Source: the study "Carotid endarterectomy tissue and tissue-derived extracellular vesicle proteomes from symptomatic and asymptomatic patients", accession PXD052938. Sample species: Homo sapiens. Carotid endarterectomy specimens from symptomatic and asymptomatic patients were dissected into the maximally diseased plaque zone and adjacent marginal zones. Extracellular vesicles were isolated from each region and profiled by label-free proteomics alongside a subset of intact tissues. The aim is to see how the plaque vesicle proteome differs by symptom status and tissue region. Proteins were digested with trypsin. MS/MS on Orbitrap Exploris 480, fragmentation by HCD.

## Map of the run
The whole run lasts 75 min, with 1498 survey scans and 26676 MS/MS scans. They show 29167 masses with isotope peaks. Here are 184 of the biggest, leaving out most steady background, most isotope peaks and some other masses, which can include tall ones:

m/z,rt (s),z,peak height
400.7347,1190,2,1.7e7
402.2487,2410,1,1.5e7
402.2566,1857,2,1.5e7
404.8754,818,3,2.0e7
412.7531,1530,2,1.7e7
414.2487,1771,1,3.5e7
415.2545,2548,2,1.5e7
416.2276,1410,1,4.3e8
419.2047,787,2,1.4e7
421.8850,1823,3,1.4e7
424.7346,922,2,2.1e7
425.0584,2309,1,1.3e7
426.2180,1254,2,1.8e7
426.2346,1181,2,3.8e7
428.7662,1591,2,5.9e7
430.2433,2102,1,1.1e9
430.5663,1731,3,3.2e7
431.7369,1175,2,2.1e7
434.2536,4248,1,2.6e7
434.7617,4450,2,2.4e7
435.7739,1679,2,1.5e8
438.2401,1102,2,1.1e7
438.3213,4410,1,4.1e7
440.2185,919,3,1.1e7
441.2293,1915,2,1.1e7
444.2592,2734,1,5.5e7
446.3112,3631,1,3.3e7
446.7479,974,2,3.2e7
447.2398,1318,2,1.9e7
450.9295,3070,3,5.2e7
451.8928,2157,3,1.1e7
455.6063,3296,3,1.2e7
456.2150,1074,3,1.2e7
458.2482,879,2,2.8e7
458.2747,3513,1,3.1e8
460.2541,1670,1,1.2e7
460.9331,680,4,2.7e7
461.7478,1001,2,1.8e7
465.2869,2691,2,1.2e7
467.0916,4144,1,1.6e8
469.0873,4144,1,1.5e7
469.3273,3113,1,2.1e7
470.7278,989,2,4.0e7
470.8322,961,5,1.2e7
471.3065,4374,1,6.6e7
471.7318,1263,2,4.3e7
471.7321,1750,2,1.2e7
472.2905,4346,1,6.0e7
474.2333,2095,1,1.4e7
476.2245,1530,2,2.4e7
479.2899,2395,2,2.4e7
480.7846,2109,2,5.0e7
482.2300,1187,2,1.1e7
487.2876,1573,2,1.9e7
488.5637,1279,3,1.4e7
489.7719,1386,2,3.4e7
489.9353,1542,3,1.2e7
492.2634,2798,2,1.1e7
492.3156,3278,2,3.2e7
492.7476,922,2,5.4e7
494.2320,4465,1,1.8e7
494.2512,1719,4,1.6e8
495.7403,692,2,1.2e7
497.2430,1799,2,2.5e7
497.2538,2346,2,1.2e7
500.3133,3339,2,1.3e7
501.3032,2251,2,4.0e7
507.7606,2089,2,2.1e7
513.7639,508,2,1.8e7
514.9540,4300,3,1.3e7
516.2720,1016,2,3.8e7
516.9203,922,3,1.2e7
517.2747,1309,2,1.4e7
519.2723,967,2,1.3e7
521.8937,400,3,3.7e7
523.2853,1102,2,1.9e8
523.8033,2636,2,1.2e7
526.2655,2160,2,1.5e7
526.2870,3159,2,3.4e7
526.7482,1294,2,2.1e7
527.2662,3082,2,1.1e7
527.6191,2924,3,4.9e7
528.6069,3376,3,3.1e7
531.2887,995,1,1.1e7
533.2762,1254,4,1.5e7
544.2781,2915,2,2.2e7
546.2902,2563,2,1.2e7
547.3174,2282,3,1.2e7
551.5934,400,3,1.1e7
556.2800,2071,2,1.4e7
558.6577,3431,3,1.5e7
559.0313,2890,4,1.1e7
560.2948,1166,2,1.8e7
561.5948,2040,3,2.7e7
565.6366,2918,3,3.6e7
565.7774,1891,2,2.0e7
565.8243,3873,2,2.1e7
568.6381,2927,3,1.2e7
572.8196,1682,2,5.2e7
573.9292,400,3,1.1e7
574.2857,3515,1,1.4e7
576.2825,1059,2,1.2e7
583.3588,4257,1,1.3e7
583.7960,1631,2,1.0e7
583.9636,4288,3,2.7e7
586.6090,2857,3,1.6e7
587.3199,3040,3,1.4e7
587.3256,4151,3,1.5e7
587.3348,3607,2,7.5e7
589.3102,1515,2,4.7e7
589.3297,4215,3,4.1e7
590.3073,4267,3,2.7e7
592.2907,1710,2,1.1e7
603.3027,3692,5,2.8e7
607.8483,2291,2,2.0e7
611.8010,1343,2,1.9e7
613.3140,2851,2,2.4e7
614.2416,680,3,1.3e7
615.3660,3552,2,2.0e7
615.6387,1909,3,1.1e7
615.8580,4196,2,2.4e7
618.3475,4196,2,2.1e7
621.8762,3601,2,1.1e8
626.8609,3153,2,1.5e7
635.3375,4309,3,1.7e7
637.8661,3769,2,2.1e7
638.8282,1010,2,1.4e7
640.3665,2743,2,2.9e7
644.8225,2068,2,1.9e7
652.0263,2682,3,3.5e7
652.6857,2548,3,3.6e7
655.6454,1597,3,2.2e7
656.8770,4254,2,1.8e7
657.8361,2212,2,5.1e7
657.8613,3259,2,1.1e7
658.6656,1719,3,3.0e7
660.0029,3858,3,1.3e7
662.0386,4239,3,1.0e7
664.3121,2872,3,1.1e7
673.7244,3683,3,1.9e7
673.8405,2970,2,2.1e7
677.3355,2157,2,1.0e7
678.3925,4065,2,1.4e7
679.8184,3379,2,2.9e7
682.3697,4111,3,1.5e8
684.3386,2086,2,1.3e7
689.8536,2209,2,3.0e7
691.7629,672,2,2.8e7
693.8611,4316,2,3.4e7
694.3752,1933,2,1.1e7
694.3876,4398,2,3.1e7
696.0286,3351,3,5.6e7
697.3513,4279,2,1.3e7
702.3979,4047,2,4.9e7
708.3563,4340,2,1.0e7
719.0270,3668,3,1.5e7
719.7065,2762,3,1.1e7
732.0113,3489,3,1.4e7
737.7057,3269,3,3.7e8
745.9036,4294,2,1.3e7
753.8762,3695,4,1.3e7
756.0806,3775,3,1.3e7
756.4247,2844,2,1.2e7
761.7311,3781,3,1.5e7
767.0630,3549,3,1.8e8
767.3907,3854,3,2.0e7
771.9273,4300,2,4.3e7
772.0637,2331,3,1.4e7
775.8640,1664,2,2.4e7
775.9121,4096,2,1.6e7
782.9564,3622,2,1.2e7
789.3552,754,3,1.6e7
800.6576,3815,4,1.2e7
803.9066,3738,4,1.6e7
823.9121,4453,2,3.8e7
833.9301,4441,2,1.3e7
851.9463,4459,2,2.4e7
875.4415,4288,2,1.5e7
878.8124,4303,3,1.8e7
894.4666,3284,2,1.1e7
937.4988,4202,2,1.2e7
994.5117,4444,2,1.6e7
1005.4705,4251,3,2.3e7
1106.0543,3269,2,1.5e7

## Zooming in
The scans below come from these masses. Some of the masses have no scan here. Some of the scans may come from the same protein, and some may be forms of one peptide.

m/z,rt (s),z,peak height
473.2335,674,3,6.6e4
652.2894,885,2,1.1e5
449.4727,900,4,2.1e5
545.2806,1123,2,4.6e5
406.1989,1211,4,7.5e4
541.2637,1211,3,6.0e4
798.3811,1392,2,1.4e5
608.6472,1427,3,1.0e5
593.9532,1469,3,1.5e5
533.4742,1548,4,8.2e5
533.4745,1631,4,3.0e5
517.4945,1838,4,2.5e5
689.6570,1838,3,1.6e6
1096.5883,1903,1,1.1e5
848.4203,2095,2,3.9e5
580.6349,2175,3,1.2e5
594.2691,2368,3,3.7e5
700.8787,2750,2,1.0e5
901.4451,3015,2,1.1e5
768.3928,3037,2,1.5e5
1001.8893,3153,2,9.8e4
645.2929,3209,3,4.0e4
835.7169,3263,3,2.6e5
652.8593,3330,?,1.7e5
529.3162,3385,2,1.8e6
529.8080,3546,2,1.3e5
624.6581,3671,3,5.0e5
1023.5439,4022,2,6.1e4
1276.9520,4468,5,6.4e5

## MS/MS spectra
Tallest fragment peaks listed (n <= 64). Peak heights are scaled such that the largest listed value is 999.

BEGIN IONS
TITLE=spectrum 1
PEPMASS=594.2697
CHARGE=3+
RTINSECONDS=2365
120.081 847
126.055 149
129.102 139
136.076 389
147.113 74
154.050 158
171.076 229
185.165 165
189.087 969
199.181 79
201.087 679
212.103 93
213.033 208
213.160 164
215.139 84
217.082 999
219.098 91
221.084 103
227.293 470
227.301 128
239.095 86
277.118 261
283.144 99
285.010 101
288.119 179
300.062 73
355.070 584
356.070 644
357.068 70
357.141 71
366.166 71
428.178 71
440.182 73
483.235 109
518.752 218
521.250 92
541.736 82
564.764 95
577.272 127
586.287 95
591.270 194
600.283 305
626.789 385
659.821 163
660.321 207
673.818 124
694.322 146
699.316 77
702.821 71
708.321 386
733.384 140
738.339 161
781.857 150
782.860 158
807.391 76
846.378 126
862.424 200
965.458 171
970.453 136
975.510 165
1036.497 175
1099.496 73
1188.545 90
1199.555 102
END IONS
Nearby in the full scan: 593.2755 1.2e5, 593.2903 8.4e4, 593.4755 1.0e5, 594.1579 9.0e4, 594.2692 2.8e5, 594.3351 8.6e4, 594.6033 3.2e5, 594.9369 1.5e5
Peptide call: SEASAFGASHHVAYFEA
P(correct): 99%
Peak assignments: 120.081 [immonium F], 136.076 [immonium Y], 189.087 [a2], 201.087 [y2-18], 217.082 [b2], 219.098 [y2], 277.118 [internal-FE], 288.119 [b3], 357.141 [b4-18], 366.166 [y3], 428.178 [b5-18], 440.182 [internal-YFE], 541.736 [b11(2+)], 591.270 [b12(2+)], 626.789 [b13(2+)], 699.316 [b14-18(2+)], 708.321 [b14(2+)], 738.339 [y14-18(2+)], 781.857 [b15(2+)], 782.860 [y15(2+)], 846.378 [b16(2+)], 1188.545 [y11]

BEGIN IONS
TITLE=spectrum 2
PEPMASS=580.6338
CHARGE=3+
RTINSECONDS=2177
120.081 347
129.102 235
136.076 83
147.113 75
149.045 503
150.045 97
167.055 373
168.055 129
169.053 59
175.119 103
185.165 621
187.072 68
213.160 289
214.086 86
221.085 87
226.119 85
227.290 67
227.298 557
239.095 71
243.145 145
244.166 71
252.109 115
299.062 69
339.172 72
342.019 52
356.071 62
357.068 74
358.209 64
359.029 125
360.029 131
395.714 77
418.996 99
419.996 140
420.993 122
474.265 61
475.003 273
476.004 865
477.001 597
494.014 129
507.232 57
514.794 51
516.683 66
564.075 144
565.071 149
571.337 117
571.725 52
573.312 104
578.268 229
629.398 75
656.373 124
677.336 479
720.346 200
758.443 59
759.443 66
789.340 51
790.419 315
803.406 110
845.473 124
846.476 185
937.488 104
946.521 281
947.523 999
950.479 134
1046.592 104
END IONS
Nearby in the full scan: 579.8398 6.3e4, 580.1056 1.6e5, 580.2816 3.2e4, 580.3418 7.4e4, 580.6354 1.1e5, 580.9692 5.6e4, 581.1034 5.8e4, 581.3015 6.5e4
Peptide call: HNPTGAVLFM(ox)GQINKP
P(correct): 99%
Peak assignments: 120.081 [immonium F], 244.166 [y2], 252.109 [b2], 339.172 [b7(2+)], 358.209 [y3], 395.714 [b8(2+)], 507.232 [b5], 578.268 [b6], 656.373 [y6], 677.336 [b7], 790.419 [b8], 803.406 [y7], 937.488 [b9], 950.479 [y8]
Probable second peptide in the scan: IVTSEEVIIR, charge 2, m/z 579.84; its peaks: 175.119 [y1], 213.160 [b2], 629.398 [y5], 758.443 [y6], 845.473 [y7], 946.521 [y8]

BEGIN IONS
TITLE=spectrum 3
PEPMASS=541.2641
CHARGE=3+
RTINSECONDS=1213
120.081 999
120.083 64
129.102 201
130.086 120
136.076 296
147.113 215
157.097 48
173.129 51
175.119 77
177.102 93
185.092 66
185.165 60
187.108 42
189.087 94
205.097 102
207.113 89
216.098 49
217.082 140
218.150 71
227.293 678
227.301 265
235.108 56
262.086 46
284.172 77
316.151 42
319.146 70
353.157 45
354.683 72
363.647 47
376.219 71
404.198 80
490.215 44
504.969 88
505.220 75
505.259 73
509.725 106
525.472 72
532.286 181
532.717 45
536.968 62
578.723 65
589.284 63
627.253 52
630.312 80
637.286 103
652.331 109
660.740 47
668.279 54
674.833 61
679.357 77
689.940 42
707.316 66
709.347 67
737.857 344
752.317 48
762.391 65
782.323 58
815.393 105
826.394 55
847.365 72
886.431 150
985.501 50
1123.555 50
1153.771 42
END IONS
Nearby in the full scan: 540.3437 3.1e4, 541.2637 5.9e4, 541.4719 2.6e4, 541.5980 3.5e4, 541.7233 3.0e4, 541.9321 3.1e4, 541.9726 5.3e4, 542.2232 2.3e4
Peptide call: FGASHHVAYFEASAK
P(correct): 99%
Peak assignments: 120.081 [immonium F], 129.102 [y1-18], 130.086 [y1-17], 136.076 [immonium Y], 147.113 [y1], 177.102 [a2], 205.097 [b2], 207.113 [internal-AY-28], 216.098 [internal-GAS], 218.150 [y2], 235.108 [internal-AY], 319.146 [b6(2+)], 353.157 [internal-GASH], 376.219 [y4], 404.198 [b8(2+)], 505.259 [y5], 630.312 [y11(2+)], 637.286 [b6], 652.331 [y6], 709.347 [y13(2+)], 737.857 [y14(2+)], 815.393 [y7], 886.431 [y8], 985.501 [y9]

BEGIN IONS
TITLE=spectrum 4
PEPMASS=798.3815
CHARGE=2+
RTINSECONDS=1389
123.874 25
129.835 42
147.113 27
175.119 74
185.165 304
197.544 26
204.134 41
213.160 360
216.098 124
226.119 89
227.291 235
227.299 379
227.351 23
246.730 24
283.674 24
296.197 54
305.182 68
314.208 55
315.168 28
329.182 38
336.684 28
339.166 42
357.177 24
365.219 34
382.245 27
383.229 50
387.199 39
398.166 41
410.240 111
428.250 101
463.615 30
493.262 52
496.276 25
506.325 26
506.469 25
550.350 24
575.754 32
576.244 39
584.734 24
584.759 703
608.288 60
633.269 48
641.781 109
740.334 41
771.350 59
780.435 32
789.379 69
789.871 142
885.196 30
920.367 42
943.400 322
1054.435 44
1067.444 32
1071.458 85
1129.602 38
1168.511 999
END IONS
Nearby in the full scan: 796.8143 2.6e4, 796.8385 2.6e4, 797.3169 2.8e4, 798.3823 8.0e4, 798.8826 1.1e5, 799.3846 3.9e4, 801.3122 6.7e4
Peptide call: VLTNPQGDYDTSTGK
P(correct): 99%
Peak assignments: 147.113 [y1], 185.165 [a2], 204.134 [y2], 213.160 [b2], 216.098 [internal-TN], 226.119 [internal-PQ], 296.197 [b3-18], 305.182 [y3], 314.208 [b3], 329.182 [internal-LTN], 398.166 [internal-PQGD], 410.240 [b4-18], 428.250 [b4], 493.262 [y5], 575.754 [y11-18(2+)], 576.244 [y11-17(2+)], 584.759 [y11(2+)], 608.288 [y6], 633.269 [y12-17(2+)], 641.781 [y12(2+)], 740.334 [y14-17(2+)], 771.350 [y7], 789.379 [parent-18(2+)], 789.871 [parent-17(2+)], 943.400 [y9], 1054.435 [y10-17], 1071.458 [y10], 1168.511 [y11]

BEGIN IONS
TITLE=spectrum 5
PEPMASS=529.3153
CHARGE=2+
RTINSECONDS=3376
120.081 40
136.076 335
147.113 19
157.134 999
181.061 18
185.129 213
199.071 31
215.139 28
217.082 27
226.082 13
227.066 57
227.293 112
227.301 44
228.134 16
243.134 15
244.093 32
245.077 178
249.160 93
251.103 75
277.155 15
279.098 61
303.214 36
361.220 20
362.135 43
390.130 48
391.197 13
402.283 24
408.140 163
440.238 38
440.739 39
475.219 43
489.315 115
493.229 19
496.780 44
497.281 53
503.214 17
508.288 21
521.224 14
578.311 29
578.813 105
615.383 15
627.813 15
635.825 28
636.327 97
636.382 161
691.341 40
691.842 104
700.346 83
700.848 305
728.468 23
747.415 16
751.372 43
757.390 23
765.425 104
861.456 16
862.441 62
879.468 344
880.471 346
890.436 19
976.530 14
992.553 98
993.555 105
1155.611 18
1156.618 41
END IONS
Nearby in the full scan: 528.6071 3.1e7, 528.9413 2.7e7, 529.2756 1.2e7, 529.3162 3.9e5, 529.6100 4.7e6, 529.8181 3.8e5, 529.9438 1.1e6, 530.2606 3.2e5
Peptide call: DTILQLNLK
P(correct): 90%
Peak assignments: 147.113 [y1], 199.071 [b2-18], 217.082 [b2], 615.383 [y5], 728.468 [y6]
Probable second peptide in the scan: AIEDYINEFSVRK, charge 3, m/z 528.61; its peaks: 185.129 [b2], 303.214 [y2], 402.283 [y3], 489.315 [y4], 636.382 [y5], 765.425 [y6], 879.468 [y7], 992.553 [y8], 1155.611 [y9]

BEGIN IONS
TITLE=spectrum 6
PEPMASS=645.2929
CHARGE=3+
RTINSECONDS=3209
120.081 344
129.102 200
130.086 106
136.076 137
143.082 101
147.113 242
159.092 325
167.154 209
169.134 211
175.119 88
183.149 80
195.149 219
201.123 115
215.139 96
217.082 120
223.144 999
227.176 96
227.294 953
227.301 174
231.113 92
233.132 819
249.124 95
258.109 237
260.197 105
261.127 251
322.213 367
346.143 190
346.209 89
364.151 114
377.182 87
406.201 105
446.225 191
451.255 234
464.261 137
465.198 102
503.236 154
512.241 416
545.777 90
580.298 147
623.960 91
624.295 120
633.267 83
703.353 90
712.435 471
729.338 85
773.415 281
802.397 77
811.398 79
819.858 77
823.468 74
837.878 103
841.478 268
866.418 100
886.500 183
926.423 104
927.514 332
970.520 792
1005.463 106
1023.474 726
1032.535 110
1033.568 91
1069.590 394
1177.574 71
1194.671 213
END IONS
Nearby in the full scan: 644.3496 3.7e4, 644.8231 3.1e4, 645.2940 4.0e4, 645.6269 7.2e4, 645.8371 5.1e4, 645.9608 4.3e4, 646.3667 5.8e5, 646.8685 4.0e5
Peptide call: M(ox)ISEFTWPN(deam)HDLPSDK
P(correct): 90%
Peak assignments: 120.081 [immonium F], 129.102 [y1-18], 130.086 [y1-17], 147.113 [y1], 159.092 [immonium W], 233.132 [a2], 261.127 [b2], 346.143 [internal-SEF-18], 364.151 [internal-SEF], 406.201 [y7(2+)], 446.225 [y4], 465.198 [internal-SEFT], 503.236 [y9-18(2+)], 512.241 [y9(2+)], 623.960 [parent-64(3+)], 624.295 [parent-64(3+) M+1], 729.338 [y12(2+)], 811.398 [y7], 926.423 [y8], 1005.463 [y9-18], 1023.474 [y9]

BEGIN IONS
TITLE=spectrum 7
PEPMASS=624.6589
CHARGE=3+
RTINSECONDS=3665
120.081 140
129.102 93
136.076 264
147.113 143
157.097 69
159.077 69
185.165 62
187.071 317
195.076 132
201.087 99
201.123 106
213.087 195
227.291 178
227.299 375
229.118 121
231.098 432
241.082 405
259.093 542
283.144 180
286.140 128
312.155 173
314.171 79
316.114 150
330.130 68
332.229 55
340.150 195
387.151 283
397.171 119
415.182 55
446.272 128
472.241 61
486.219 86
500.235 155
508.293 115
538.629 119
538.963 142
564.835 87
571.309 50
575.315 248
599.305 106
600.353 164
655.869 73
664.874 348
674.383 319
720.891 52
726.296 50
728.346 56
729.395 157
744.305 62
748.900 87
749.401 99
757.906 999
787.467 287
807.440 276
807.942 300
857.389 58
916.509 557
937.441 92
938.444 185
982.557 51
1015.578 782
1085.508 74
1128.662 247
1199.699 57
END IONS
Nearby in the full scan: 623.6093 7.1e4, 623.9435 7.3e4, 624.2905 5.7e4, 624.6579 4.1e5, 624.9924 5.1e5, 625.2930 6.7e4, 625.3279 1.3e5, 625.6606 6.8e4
Peptide call: EEVGEEAIVELVENGKK
P(correct): 99%
Peak assignments: 129.102 [y1-18], 147.113 [y1], 157.097 [internal-VG], 159.077 [internal-GE-28], 187.071 [internal-GE], 201.087 [internal-EA], 201.123 [internal-EV-28], 229.118 [internal-EV], 231.098 [a2], 241.082 [b2-18], 259.093 [b2], 286.140 [internal-EVG], 314.171 [internal-EAI], 316.114 [internal-GEE], 330.130 [internal-EEA], 332.229 [y3], 340.150 [b3-18], 387.151 [internal-GEEA], 397.171 [b4-18], 415.182 [b4], 446.272 [y4], 508.293 [y9(2+)], 538.629 [y15(3+)], 538.963 [y15(3+) M+1], 564.835 [y10(2+)], 575.315 [y5], 600.353 [y11(2+)], 655.869 [y12-18(2+)], 664.874 [y12(2+)], 674.383 [y6], 726.296 [b7-18], 729.395 [y13(2+)], 744.305 [b7], 748.900 [y14-18(2+)], 749.401 [y14-18(2+) M+1], 757.906 [y14(2+)], 787.467 [y7], 807.440 [y15(2+)], 807.942 [y15(2+) M+1], 857.389 [b8], 916.509 [y8], 938.444 [b9-18], 1015.578 [y9], 1085.508 [b10], 1128.662 [y10], 1199.699 [y11]

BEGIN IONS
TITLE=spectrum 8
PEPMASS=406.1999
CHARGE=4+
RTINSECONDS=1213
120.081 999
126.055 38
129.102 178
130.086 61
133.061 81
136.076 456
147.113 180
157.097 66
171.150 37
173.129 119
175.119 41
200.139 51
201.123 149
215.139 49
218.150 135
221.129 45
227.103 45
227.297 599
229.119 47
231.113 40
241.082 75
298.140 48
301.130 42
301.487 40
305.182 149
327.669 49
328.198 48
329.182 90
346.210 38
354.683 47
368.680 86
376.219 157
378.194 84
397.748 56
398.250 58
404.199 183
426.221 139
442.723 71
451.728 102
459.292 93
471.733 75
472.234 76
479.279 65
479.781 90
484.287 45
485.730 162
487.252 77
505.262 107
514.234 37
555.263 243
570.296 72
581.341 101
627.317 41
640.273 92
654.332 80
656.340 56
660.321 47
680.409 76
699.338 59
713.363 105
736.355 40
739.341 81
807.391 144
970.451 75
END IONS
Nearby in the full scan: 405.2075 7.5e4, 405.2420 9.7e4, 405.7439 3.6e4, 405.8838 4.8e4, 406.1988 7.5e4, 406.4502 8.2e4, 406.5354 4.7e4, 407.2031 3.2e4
Same neutral mass as scan 3, in a different charge state and at about the same time. The peaks in common include that scan's b8(2+), y1, y2, y4 and y5.
Peptide call: FGASHHVAYFEASAK
P(correct): 99%
Peak assignments: 120.081 [immonium F], 129.102 [y1-18], 130.086 [y1-17], 136.076 [immonium Y], 147.113 [y1], 200.139 [y2-18], 201.123 [y2-17], 218.150 [y2], 305.182 [y3], 368.680 [b7(2+)], 376.219 [y4], 404.199 [b8(2+)], 485.730 [b9(2+)], 487.252 [y5-18], 505.262 [y5], 736.355 [b7], 807.391 [b8], 970.451 [b9]

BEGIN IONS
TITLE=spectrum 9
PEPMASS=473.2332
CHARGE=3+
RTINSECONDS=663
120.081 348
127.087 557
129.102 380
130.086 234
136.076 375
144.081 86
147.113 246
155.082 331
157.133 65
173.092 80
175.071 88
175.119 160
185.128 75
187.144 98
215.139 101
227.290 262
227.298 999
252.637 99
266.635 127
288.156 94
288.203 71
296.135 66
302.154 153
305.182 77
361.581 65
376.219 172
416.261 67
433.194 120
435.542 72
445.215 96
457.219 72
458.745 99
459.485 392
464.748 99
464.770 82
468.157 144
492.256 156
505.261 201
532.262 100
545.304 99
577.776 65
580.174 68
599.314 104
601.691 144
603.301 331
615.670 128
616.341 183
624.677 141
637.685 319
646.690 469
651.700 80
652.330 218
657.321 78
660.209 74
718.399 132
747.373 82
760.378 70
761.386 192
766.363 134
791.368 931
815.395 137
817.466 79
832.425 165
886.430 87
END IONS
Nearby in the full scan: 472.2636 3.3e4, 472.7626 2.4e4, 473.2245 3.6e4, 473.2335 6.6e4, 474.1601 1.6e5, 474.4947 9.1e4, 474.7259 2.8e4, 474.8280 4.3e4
Relative to scan 3, this peptide measures about 204.09 Da lighter. The peaks in common include scan 3's y1, y4, y5, y6, y7 and y8. Moved by the same mass, divided by the ion's charge: scan 3's b6 to 433.194 (b4 here), b8(2+) to 302.154 (b6(2+) here).
Peptide call: ASHHVAYFEASAK
P(correct): 99%
Peak assignments: 120.081 [immonium F], 129.102 [y1-18], 130.086 [y1-17], 136.076 [immonium Y], 147.113 [y1], 266.635 [b5(2+)], 288.156 [y3-17], 296.135 [b3], 302.154 [b6(2+)], 305.182 [y3], 376.219 [y4], 433.194 [b4], 457.219 [b8(2+)], 505.261 [y5], 532.262 [b5], 603.301 [b6], 652.330 [y6], 766.363 [b7], 815.395 [y7], 886.430 [y8]

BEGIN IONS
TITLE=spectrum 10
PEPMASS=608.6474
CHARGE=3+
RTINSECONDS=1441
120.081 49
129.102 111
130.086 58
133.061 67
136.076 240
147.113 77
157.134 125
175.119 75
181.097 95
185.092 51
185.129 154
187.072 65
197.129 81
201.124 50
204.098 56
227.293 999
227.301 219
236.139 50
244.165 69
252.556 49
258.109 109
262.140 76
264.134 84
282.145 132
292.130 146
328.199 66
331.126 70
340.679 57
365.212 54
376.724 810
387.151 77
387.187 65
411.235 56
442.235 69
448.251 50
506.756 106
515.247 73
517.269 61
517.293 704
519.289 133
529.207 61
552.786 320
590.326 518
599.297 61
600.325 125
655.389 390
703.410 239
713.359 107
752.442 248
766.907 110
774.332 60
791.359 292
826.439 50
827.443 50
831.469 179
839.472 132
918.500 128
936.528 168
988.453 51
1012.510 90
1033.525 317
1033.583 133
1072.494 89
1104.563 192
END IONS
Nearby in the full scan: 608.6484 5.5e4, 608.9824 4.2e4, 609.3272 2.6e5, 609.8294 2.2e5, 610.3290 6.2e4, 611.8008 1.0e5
Peptide call: YQEQELPPSPPSAPRK
P(correct): 90%
Peak assignments: 129.102 [y1-18], 130.086 [y1-17], 136.076 [immonium Y], 147.113 [y1], 185.092 [internal-PS], 258.109 [internal-QE], 264.134 [a2], 282.145 [internal-PPS], 292.130 [b2], 328.199 [y6(2+)], 376.724 [y7(2+)], 387.151 [internal-EQE], 411.235 [y8-18(2+)], 517.293 [y10(2+)], 655.389 [y6], 752.442 [y7], 766.907 [y14(2+)], 774.332 [b6-17], 791.359 [b6], 839.472 [y8], 936.528 [y9], 1033.583 [y10], 1072.494 [b9]

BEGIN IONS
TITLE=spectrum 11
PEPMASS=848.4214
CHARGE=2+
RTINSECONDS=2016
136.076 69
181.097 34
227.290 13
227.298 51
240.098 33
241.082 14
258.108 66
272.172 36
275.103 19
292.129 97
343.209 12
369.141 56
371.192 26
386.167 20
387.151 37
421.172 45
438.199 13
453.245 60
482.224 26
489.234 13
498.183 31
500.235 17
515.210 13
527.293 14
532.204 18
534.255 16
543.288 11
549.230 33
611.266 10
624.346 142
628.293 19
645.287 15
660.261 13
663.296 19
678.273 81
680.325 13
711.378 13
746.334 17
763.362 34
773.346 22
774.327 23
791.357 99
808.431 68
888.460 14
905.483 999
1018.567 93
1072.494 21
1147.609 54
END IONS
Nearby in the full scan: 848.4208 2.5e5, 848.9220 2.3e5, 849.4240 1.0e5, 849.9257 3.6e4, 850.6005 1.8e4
Compared with scan 10, the neutral mass is about 128.09 Da lighter. Shared peaks include scan 10's b2, b6 and b9. Shifted by that mass: scan 10's y6 to 527.293 (y5 here), y7 to 624.346 (y6 here), y8 to 711.378 (y7 here), y9 to 808.431 (y8 here), y10 to 905.483 (y9 here).
Peptide call: YQEQELPPSPPSAPR
P(correct): 99%
Peak assignments: 136.076 [immonium Y], 240.098 [internal-QE-18], 258.108 [internal-QE], 272.172 [y2], 275.103 [b2-17], 292.129 [b2], 343.209 [y3], 369.141 [internal-EQE-18], 371.192 [internal-QEL], 386.167 [internal-QEQ], 387.151 [internal-EQE], 421.172 [b3], 453.245 [y9(2+)], 500.235 [internal-EQEL], 515.210 [internal-QEQE], 527.293 [y5], 532.204 [b4-17], 549.230 [b4], 624.346 [y6], 660.261 [b5-18], 678.273 [b5], 711.378 [y7], 763.362 [a6], 773.346 [b6-18], 774.327 [b6-17], 791.357 [b6], 808.431 [y8], 888.460 [y9-17], 905.483 [y9], 1018.567 [y10], 1072.494 [b9], 1147.609 [y11]

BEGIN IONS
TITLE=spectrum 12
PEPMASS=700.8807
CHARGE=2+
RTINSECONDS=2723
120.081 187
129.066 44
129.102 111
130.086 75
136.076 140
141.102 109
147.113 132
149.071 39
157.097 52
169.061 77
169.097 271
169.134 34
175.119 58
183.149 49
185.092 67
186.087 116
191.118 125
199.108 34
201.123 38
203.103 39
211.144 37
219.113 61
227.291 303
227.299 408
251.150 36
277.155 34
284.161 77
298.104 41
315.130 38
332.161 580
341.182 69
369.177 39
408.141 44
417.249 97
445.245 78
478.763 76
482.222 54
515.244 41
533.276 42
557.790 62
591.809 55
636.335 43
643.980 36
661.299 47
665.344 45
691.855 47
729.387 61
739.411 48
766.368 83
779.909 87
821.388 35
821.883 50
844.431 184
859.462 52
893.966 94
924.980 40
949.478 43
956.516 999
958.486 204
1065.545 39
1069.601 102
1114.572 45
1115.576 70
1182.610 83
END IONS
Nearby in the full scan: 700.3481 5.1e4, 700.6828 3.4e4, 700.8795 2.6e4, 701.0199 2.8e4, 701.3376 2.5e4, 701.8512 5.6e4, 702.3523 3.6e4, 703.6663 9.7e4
Peptide call: PAYLPTQQDVLR
P(correct): 70%
Peak assignments: 136.076 [immonium Y], 141.102 [a2], 169.097 [b2], 175.119 [y1], 332.161 [b3], 417.249 [a4], 445.245 [b4], 478.763 [y8(2+)], 859.462 [y7], 956.516 [y8], 1069.601 [y9]

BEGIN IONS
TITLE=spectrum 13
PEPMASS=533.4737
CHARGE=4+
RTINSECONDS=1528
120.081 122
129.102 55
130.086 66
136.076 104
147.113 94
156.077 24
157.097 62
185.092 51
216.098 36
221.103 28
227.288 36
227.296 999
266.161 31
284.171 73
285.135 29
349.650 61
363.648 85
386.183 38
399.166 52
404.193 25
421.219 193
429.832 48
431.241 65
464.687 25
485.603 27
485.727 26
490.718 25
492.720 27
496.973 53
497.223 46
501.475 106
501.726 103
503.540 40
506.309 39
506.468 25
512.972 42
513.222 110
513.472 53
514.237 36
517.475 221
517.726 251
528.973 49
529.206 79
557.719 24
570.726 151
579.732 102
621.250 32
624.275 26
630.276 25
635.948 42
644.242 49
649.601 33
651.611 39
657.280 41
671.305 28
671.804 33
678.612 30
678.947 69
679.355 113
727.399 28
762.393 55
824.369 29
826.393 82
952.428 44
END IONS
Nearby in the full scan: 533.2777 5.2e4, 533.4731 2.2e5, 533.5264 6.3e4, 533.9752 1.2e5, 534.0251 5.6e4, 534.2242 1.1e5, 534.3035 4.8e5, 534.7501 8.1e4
Peptide call: PSQM(ox)EHAMETMM(diox)FTFHK
P(correct): 55%
Lower-ranked matches: PSQM(ox)EHAMETM(diox)MFTFHK, 35%
Peak assignments (best match): 120.081 [immonium F], 129.102 [y1-18], 130.086 [y1-17], 147.113 [y1], 157.097 [a2], 185.092 [b2], 266.161 [y2-18], 284.171 [y2], 363.648 [b6(2+)], 386.183 [internal-TFH], 399.166 [b7(2+)], 431.241 [y3], 464.687 [b8(2+)], 517.475 [parent-64(4+)], 517.726 [parent-64(4+) M+1], 528.973 [parent-18(4+)], 529.206 [b9(2+)], 570.726 [b10-18(2+)], 579.732 [b10(2+)], 649.601 [y15(3+)], 678.612 [y16(3+)], 678.947 [y16(3+) M+1], 679.355 [y5], 824.369 [y6-18]

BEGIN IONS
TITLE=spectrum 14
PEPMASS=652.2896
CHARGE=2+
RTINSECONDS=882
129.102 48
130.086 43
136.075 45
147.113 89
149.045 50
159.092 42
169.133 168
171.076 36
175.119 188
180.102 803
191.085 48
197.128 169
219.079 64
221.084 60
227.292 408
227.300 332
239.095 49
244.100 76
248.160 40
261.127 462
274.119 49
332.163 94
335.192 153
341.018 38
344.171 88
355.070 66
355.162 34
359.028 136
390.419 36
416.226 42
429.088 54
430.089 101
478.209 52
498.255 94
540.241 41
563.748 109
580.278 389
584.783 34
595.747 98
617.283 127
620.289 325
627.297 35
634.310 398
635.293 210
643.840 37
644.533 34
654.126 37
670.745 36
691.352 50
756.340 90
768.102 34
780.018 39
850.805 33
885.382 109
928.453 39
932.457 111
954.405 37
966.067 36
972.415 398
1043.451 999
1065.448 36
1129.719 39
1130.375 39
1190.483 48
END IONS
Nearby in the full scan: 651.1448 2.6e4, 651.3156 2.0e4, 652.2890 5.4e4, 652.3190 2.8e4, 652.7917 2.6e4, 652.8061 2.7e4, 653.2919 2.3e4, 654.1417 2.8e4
Peptide call: LM(ox)ASEEEYSTK
P(correct): 99%
Peak assignments: 129.102 [y1-18], 130.086 [y1-17], 136.075 [immonium Y], 147.113 [y1], 197.128 [b2-64], 248.160 [y2], 261.127 [b2], 332.163 [b3], 335.192 [y3], 498.255 [y4], 563.748 [y10-64(2+)], 595.747 [y10(2+)], 620.289 [parent-64(2+)], 627.297 [y5], 756.340 [y6], 885.382 [y7], 954.405 [y8-18], 972.415 [y8], 1043.451 [y9], 1190.483 [y10]

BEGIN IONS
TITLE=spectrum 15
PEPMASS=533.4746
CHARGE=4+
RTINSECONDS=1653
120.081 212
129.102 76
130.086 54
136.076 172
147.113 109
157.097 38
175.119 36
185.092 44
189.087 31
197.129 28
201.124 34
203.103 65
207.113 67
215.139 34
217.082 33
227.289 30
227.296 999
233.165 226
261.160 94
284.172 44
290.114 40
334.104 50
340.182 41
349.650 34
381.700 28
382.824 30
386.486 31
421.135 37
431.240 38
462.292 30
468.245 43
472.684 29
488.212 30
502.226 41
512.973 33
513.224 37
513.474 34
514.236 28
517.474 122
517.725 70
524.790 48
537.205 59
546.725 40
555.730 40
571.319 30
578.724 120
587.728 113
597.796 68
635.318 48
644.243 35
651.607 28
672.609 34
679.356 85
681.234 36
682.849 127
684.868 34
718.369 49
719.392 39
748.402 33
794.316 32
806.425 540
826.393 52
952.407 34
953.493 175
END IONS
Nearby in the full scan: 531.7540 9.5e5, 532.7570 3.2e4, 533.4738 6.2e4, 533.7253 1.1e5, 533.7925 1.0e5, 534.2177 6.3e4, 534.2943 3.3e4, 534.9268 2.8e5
Peptide call: PSQM(diox)EHAMETMM(ox)FTFHK
P(correct): 45%
Lower-ranked matches: PSQMEHAM(diox)ETMM(ox)FTFHK, 40%
Peak assignments (best match): 120.081 [immonium F], 129.102 [y1-18], 130.086 [y1-17], 147.113 [y1], 157.097 [a2], 185.092 [b2], 284.172 [y2], 340.182 [y5(2+)], 431.240 [y3], 472.684 [b8(2+)], 517.474 [parent-64(4+)], 517.725 [parent-64(4+) M+1], 537.205 [b9(2+)], 578.724 [b10-18(2+)], 587.728 [b10(2+)], 644.243 [b11-18(2+)], 679.356 [y5], 826.393 [y6]

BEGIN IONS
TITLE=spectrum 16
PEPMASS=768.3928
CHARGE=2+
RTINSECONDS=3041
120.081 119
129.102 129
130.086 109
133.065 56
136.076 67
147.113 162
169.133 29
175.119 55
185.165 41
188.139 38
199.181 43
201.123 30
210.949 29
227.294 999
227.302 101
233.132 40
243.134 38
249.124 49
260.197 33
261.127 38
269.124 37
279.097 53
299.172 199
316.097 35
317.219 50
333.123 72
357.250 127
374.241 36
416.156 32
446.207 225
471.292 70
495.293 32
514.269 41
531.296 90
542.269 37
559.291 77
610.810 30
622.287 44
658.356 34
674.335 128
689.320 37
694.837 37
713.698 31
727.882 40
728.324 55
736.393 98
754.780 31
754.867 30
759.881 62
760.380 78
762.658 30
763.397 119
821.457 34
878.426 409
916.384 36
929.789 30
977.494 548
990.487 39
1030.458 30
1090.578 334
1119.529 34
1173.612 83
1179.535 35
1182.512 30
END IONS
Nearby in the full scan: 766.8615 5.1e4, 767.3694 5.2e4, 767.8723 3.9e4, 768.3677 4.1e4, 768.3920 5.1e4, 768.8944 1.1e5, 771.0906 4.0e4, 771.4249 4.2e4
Peptide call: LGQM(ox)IVDYENPLK
P(correct): 99%
Peak assignments: 129.102 [y1-18], 130.086 [y1-17], 136.076 [immonium Y], 147.113 [y1], 233.132 [internal-M(ox)I-28], 260.197 [y2], 261.127 [internal-M(ox)I], 279.097 [internal-DY], 299.172 [b3], 333.123 [internal-GQM(ox)], 357.250 [y3], 446.207 [b4], 471.292 [y4], 495.293 [b5-64], 531.296 [a5], 542.269 [b5-17], 559.291 [b5], 658.356 [b6], 674.335 [y11-18(2+)], 736.393 [parent-64(2+)], 759.881 [parent-17(2+)], 760.380 [parent-17(2+) M+1], 763.397 [y6], 878.426 [y7], 977.494 [y8], 1090.578 [y9], 1173.612 [y10-64], 1179.535 [b10]

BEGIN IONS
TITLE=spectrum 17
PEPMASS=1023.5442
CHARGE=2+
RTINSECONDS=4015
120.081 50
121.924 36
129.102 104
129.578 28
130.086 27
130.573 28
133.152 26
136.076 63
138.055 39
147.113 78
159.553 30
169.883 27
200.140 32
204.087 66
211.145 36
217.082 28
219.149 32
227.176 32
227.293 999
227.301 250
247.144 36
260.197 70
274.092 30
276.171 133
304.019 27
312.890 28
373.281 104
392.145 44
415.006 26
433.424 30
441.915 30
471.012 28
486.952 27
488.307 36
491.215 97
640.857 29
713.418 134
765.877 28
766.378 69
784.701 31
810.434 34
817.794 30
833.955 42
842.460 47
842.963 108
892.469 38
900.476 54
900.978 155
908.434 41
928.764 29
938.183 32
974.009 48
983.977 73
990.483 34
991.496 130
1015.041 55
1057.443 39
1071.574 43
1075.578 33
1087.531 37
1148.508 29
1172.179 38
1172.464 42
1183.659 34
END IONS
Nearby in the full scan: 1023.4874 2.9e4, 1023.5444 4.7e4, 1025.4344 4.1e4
Peptide call: VFDEFKPLVEEPQN(deam)LIK
P(correct): 95%
Peak assignments: 120.081 [immonium F], 129.102 [y1-18], 130.086 [y1-17], 147.113 [y1], 219.149 [a2], 247.144 [b2], 260.197 [y2], 373.281 [y3], 392.145 [internal-FDE], 488.307 [y4], 491.215 [b4], 640.857 [y11(2+)], 713.418 [y6], 766.378 [b6], 833.955 [y14-18(2+)], 842.460 [y7], 842.963 [y14(2+)], 900.476 [y15(2+)], 974.009 [y16(2+)], 1075.578 [b9], 1183.659 [y10]

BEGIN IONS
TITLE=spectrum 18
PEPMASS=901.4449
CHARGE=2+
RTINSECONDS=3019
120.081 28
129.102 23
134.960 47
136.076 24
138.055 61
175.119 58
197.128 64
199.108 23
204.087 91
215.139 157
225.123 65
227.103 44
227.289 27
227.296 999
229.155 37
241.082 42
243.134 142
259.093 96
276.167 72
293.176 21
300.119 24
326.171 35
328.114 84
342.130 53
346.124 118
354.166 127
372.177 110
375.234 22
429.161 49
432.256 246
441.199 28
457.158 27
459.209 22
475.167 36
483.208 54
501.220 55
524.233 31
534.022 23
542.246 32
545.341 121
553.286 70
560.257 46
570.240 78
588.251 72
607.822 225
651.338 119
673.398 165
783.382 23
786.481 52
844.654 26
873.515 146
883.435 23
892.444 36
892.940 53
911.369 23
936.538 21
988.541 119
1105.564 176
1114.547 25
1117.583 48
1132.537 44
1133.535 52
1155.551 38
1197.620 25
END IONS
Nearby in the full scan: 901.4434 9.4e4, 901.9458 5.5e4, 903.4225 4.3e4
Peptide call: ELEESPEDSIQLGVTR
P(correct): 99%
Peak assignments: 175.119 [y1], 199.108 [internal-PE-28], 215.139 [a2], 225.123 [b2-18], 227.103 [internal-PE], 241.082 [internal-EE-18], 243.134 [b2], 259.093 [internal-EE], 276.167 [y2], 328.114 [internal-EES-18], 342.130 [internal-PED], 346.124 [internal-EES], 354.166 [b3-18], 372.177 [b3], 375.234 [y3], 429.161 [internal-SPED], 432.256 [y4], 459.209 [internal-LEES], 483.208 [b4-18], 501.220 [b4], 542.246 [internal-PEDSI], 545.341 [y5], 560.257 [a5], 570.240 [b5-18], 588.251 [b5], 607.822 [y11(2+)], 651.338 [y12(2+)], 673.398 [y6], 786.481 [y7], 873.515 [y8], 892.444 [parent-18(2+)], 892.940 [parent-18(2+) M+1], 911.369 [b8-18], 988.541 [y9], 1117.583 [y10], 1197.620 [y11-17]

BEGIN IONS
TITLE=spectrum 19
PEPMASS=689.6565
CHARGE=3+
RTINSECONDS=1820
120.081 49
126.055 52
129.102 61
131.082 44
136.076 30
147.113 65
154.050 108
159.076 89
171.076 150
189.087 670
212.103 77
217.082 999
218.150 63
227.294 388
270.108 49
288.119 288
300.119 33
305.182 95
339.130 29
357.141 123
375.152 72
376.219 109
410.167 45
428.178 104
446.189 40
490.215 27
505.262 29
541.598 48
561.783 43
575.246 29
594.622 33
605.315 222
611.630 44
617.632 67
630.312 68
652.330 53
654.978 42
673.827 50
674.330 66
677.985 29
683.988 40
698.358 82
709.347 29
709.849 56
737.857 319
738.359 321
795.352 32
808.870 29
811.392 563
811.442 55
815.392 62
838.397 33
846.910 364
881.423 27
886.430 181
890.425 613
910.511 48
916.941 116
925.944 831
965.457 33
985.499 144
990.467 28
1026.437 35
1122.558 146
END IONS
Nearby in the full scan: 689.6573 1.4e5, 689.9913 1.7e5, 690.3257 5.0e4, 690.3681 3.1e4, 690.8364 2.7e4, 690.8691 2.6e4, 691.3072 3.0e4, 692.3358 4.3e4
Against scan 1, this peptide measures about 286.16 Da heavier. The peaks in common include that scan's b2 and b3. Moved by the same mass, divided by the ion's charge: that scan's y2 to 505.262 (y5 here), y3 to 652.330 (y6 here), y15(2+) to 925.944 (y18(2+) here).
Peptide call: SEASAFGASHHVAYFEASAK
P(correct): 99%
Peak assignments: 120.081 [immonium F], 129.102 [y1-18], 131.082 [internal-AS-28], 136.076 [immonium Y], 147.113 [y1], 159.076 [internal-AS], 189.087 [a2], 217.082 [b2], 218.150 [y2], 270.108 [b3-18], 288.119 [b3], 305.182 [y3], 357.141 [b4-18], 375.152 [b4], 376.219 [y4], 428.178 [b5-18], 446.189 [b5], 505.262 [y5], 561.783 [y10(2+)], 575.246 [b6-18], 617.632 [y18(3+)], 630.312 [y11(2+)], 652.330 [y6], 673.827 [y12(2+)], 674.330 [y12(2+) M+1], 683.988 [parent-17(3+)], 709.347 [y13(2+)], 737.857 [y14(2+)], 738.359 [y14(2+) M+1], 811.392 [y15(2+)], 815.392 [y7], 838.397 [y16-17(2+)], 846.910 [y16(2+)], 881.423 [y17-18(2+)], 886.430 [y8], 890.425 [y17(2+)], 916.941 [y18-18(2+)], 925.944 [y18(2+)], 985.499 [y9], 990.467 [y19(2+)], 1122.558 [y10]

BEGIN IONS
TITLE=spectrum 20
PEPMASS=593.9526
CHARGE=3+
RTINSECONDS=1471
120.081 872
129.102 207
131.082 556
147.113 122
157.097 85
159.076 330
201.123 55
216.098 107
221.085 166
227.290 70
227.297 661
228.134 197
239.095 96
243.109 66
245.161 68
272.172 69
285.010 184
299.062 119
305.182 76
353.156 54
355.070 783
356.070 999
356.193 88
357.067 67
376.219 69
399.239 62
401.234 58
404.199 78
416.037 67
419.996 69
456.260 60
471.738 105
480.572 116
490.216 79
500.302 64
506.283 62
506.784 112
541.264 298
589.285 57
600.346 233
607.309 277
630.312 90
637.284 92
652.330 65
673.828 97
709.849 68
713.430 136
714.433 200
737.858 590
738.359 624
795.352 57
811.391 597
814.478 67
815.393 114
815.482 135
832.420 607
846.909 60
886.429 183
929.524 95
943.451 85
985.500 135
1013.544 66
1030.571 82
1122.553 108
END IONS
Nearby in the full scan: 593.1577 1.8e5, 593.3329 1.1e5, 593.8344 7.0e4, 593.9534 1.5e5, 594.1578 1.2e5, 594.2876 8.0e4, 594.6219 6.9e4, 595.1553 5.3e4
Compared with scan 8, this peptide measures about 158.07 Da heavier. Recurring here: that scan's y1, y3 and y4.
Peptide call: SAFGASHHVAYFEASAK
P(correct): 99%
Peak assignments: 120.081 [immonium F], 129.102 [y1-18], 131.082 [a2], 147.113 [y1], 159.076 [b2], 201.123 [y2-17], 216.098 [internal-GAS], 305.182 [y3], 353.156 [internal-GASH], 376.219 [y4], 541.264 [y15(3+)], 630.312 [y11(2+)], 652.330 [y6], 673.828 [y12(2+)], 737.858 [y14(2+)], 738.359 [y14(2+) M+1], 795.352 [b8], 811.391 [y15(2+)], 815.393 [y7], 846.909 [y16(2+)], 886.429 [y8], 985.500 [y9], 1122.553 [y10]

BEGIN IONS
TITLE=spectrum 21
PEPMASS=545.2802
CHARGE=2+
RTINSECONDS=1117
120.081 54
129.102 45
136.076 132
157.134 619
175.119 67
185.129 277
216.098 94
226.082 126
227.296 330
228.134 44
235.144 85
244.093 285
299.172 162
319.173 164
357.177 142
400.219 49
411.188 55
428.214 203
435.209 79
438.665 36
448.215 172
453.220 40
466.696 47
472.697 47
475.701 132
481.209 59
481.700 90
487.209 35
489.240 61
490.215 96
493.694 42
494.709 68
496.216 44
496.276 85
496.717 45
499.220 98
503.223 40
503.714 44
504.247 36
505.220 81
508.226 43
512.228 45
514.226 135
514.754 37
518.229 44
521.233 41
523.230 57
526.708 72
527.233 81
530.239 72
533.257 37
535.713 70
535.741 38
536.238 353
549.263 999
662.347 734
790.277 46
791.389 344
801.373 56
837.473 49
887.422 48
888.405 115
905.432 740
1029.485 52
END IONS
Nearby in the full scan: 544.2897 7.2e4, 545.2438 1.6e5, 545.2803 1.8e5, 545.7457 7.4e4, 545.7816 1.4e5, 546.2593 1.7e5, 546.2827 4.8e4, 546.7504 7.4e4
Peptide call: ALNEITESGR
P(correct): 99%
Peak assignments: 157.134 [a2], 175.119 [y1], 185.129 [b2], 216.098 [internal-NE-28], 226.082 [internal-NE-18], 228.134 [internal-LN], 244.093 [internal-NE], 299.172 [b3], 319.173 [y3], 357.177 [internal-LNE], 400.219 [a4], 411.188 [b4-17], 428.214 [b4], 448.215 [y4], 453.220 [y8(2+)], 549.263 [y5], 662.347 [y6], 791.389 [y7], 887.422 [y8-18], 888.405 [y8-17], 905.432 [y8]

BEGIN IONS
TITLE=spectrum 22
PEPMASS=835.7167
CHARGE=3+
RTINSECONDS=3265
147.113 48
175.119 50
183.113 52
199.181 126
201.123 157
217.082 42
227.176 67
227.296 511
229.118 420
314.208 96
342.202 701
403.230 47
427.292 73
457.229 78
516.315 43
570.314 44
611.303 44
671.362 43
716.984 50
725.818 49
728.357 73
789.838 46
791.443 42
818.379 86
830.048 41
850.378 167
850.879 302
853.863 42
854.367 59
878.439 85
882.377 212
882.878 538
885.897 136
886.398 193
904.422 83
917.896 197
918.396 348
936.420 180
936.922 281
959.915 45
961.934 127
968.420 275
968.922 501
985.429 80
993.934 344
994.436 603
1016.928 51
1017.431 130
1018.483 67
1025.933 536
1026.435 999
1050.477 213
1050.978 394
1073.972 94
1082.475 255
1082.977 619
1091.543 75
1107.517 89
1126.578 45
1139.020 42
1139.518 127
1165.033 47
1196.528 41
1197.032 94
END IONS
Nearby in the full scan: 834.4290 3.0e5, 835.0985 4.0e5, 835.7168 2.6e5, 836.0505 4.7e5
Peptide call: LDILDTAGQEEFGAM(ox)REQYM(ox)R
P(correct): 99%
Peak assignments: 175.119 [y1], 201.123 [a2], 229.118 [b2], 314.208 [a3], 342.202 [b3], 457.229 [internal-DILD], 570.314 [b5], 671.362 [b6], 789.838 [y12(2+)], 830.048 [parent-17(3+)], 850.378 [y14-64(2+)], 850.879 [y14-64(2+) M+1], 853.863 [y13(2+)], 854.367 [y13(2+) M+1], 882.377 [y14(2+)], 885.897 [y15-64(2+)], 886.398 [y15-64(2+) M+1], 917.896 [y15(2+)], 918.396 [y15(2+) M+1], 936.420 [y16-64(2+)], 936.922 [y16-64(2+) M+1], 959.915 [y16-17(2+)], 968.420 [y16(2+)], 968.922 [y16(2+) M+1], 993.934 [y17-64(2+)], 994.436 [y17-64(2+) M+1], 1016.928 [y17-18(2+)], 1025.933 [y17(2+)], 1026.435 [y17(2+) M+1], 1050.477 [y18-64(2+)], 1050.978 [y18-64(2+) M+1], 1073.972 [y18-17(2+)], 1082.475 [y18(2+)], 1082.977 [y18(2+) M+1], 1139.020 [y19(2+)], 1196.528 [y20(2+)], 1197.032 [y20(2+) M+1]

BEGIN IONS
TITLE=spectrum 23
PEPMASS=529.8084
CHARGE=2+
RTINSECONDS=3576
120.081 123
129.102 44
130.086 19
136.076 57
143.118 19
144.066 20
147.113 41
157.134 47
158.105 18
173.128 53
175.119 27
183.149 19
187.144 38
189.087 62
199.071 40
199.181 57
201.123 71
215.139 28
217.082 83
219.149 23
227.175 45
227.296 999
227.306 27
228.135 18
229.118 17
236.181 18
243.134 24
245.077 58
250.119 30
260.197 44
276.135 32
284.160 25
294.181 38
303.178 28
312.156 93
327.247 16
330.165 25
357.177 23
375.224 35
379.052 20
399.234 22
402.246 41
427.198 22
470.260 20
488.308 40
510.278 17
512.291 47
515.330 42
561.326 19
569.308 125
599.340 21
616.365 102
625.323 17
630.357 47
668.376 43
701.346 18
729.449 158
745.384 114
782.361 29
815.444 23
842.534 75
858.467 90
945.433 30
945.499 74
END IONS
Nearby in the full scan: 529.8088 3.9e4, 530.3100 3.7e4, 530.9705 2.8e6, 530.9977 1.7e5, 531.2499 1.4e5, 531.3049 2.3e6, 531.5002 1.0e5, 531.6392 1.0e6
Compared with scan 5, the neutral mass is about 0.99 Da heavier. Shared peaks include that scan's b2 and y1. Moved by the same mass: scan 5's y5 to 616.365, y6 to 729.449.
Peptide call: DTILQLN(deam)LK
P(correct): 99%
Peak assignments: 129.102 [y1-18], 130.086 [y1-17], 147.113 [y1], 189.087 [a2], 199.071 [b2-18], 217.082 [b2], 260.197 [y2], 312.156 [b3-18], 330.165 [b3], 357.177 [internal-QLN(deam)], 375.224 [y3], 470.260 [internal-LQLN(deam)], 488.308 [y4], 599.340 [y5-17], 616.365 [y5], 729.449 [y6], 842.534 [y7]

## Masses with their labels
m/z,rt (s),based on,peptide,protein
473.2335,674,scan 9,ASHHVAYFEASAK,RRAS
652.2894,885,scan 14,LM(ox)ASEEEYSTK,TPM2 (or a close relative)
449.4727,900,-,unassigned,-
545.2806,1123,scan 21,ALNEITESGR,ITGB2
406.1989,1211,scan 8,FGASHHVAYFEASAK,RRAS
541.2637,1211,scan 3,FGASHHVAYFEASAK,RRAS
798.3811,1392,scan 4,VLTNPQGDYDTSTGK,C1QC
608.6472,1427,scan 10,YQEQELPPSPPSAPRK,RRAS
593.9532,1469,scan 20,SAFGASHHVAYFEASAK,RRAS
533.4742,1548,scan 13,PSQM(ox)EHAMETMM(diox)FTFHK (site uncertain),S100A10
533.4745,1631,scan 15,PSQM(diox)EHAMETMM(ox)FTFHK (site uncertain),S100A10
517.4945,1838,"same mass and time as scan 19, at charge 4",SEASAFGASHHVAYFEASAK,RRAS
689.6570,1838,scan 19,SEASAFGASHHVAYFEASAK,RRAS
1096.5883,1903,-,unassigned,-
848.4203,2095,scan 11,YQEQELPPSPPSAPR,RRAS
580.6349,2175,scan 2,HNPTGAVLFM(ox)GQINKP,SERPINE2
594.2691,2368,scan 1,SEASAFGASHHVAYFEA,RRAS
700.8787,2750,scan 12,PAYLPTQQDVLR (uncertain),"GNAQ, if the peptide is right"
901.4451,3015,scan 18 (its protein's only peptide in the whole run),ELEESPEDSIQLGVTR,CALCRL (rests on one peptide)
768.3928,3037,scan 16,LGQM(ox)IVDYENPLK,NCKAP1
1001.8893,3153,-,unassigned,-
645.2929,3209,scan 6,M(ox)ISEFTWPN(deam)HDLPSDK,MYO1D
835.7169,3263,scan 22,LDILDTAGQEEFGAM(ox)REQYM(ox)R,RRAS (or a close relative)
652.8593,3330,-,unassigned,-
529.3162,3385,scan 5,DTILQLNLK,GNAQ (or a close relative)
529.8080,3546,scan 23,DTILQLN(deam)LK,GNAQ (or a close relative)
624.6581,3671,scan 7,EEVGEEAIVELVENGKK,MYH9
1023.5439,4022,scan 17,VFDEFKPLVEEPQN(deam)LIK,ALB
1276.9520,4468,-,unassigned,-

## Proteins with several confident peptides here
- Scans 1, 3, 8, 9, 10, 11, 19, 20 and 22: 8 peptides of Ras-related protein R-Ras (RRAS, P10301). These scans cover residues 79-99, 155-174 and 193-208 of its 218 residues. 1 of the peptides could also come from a close relative.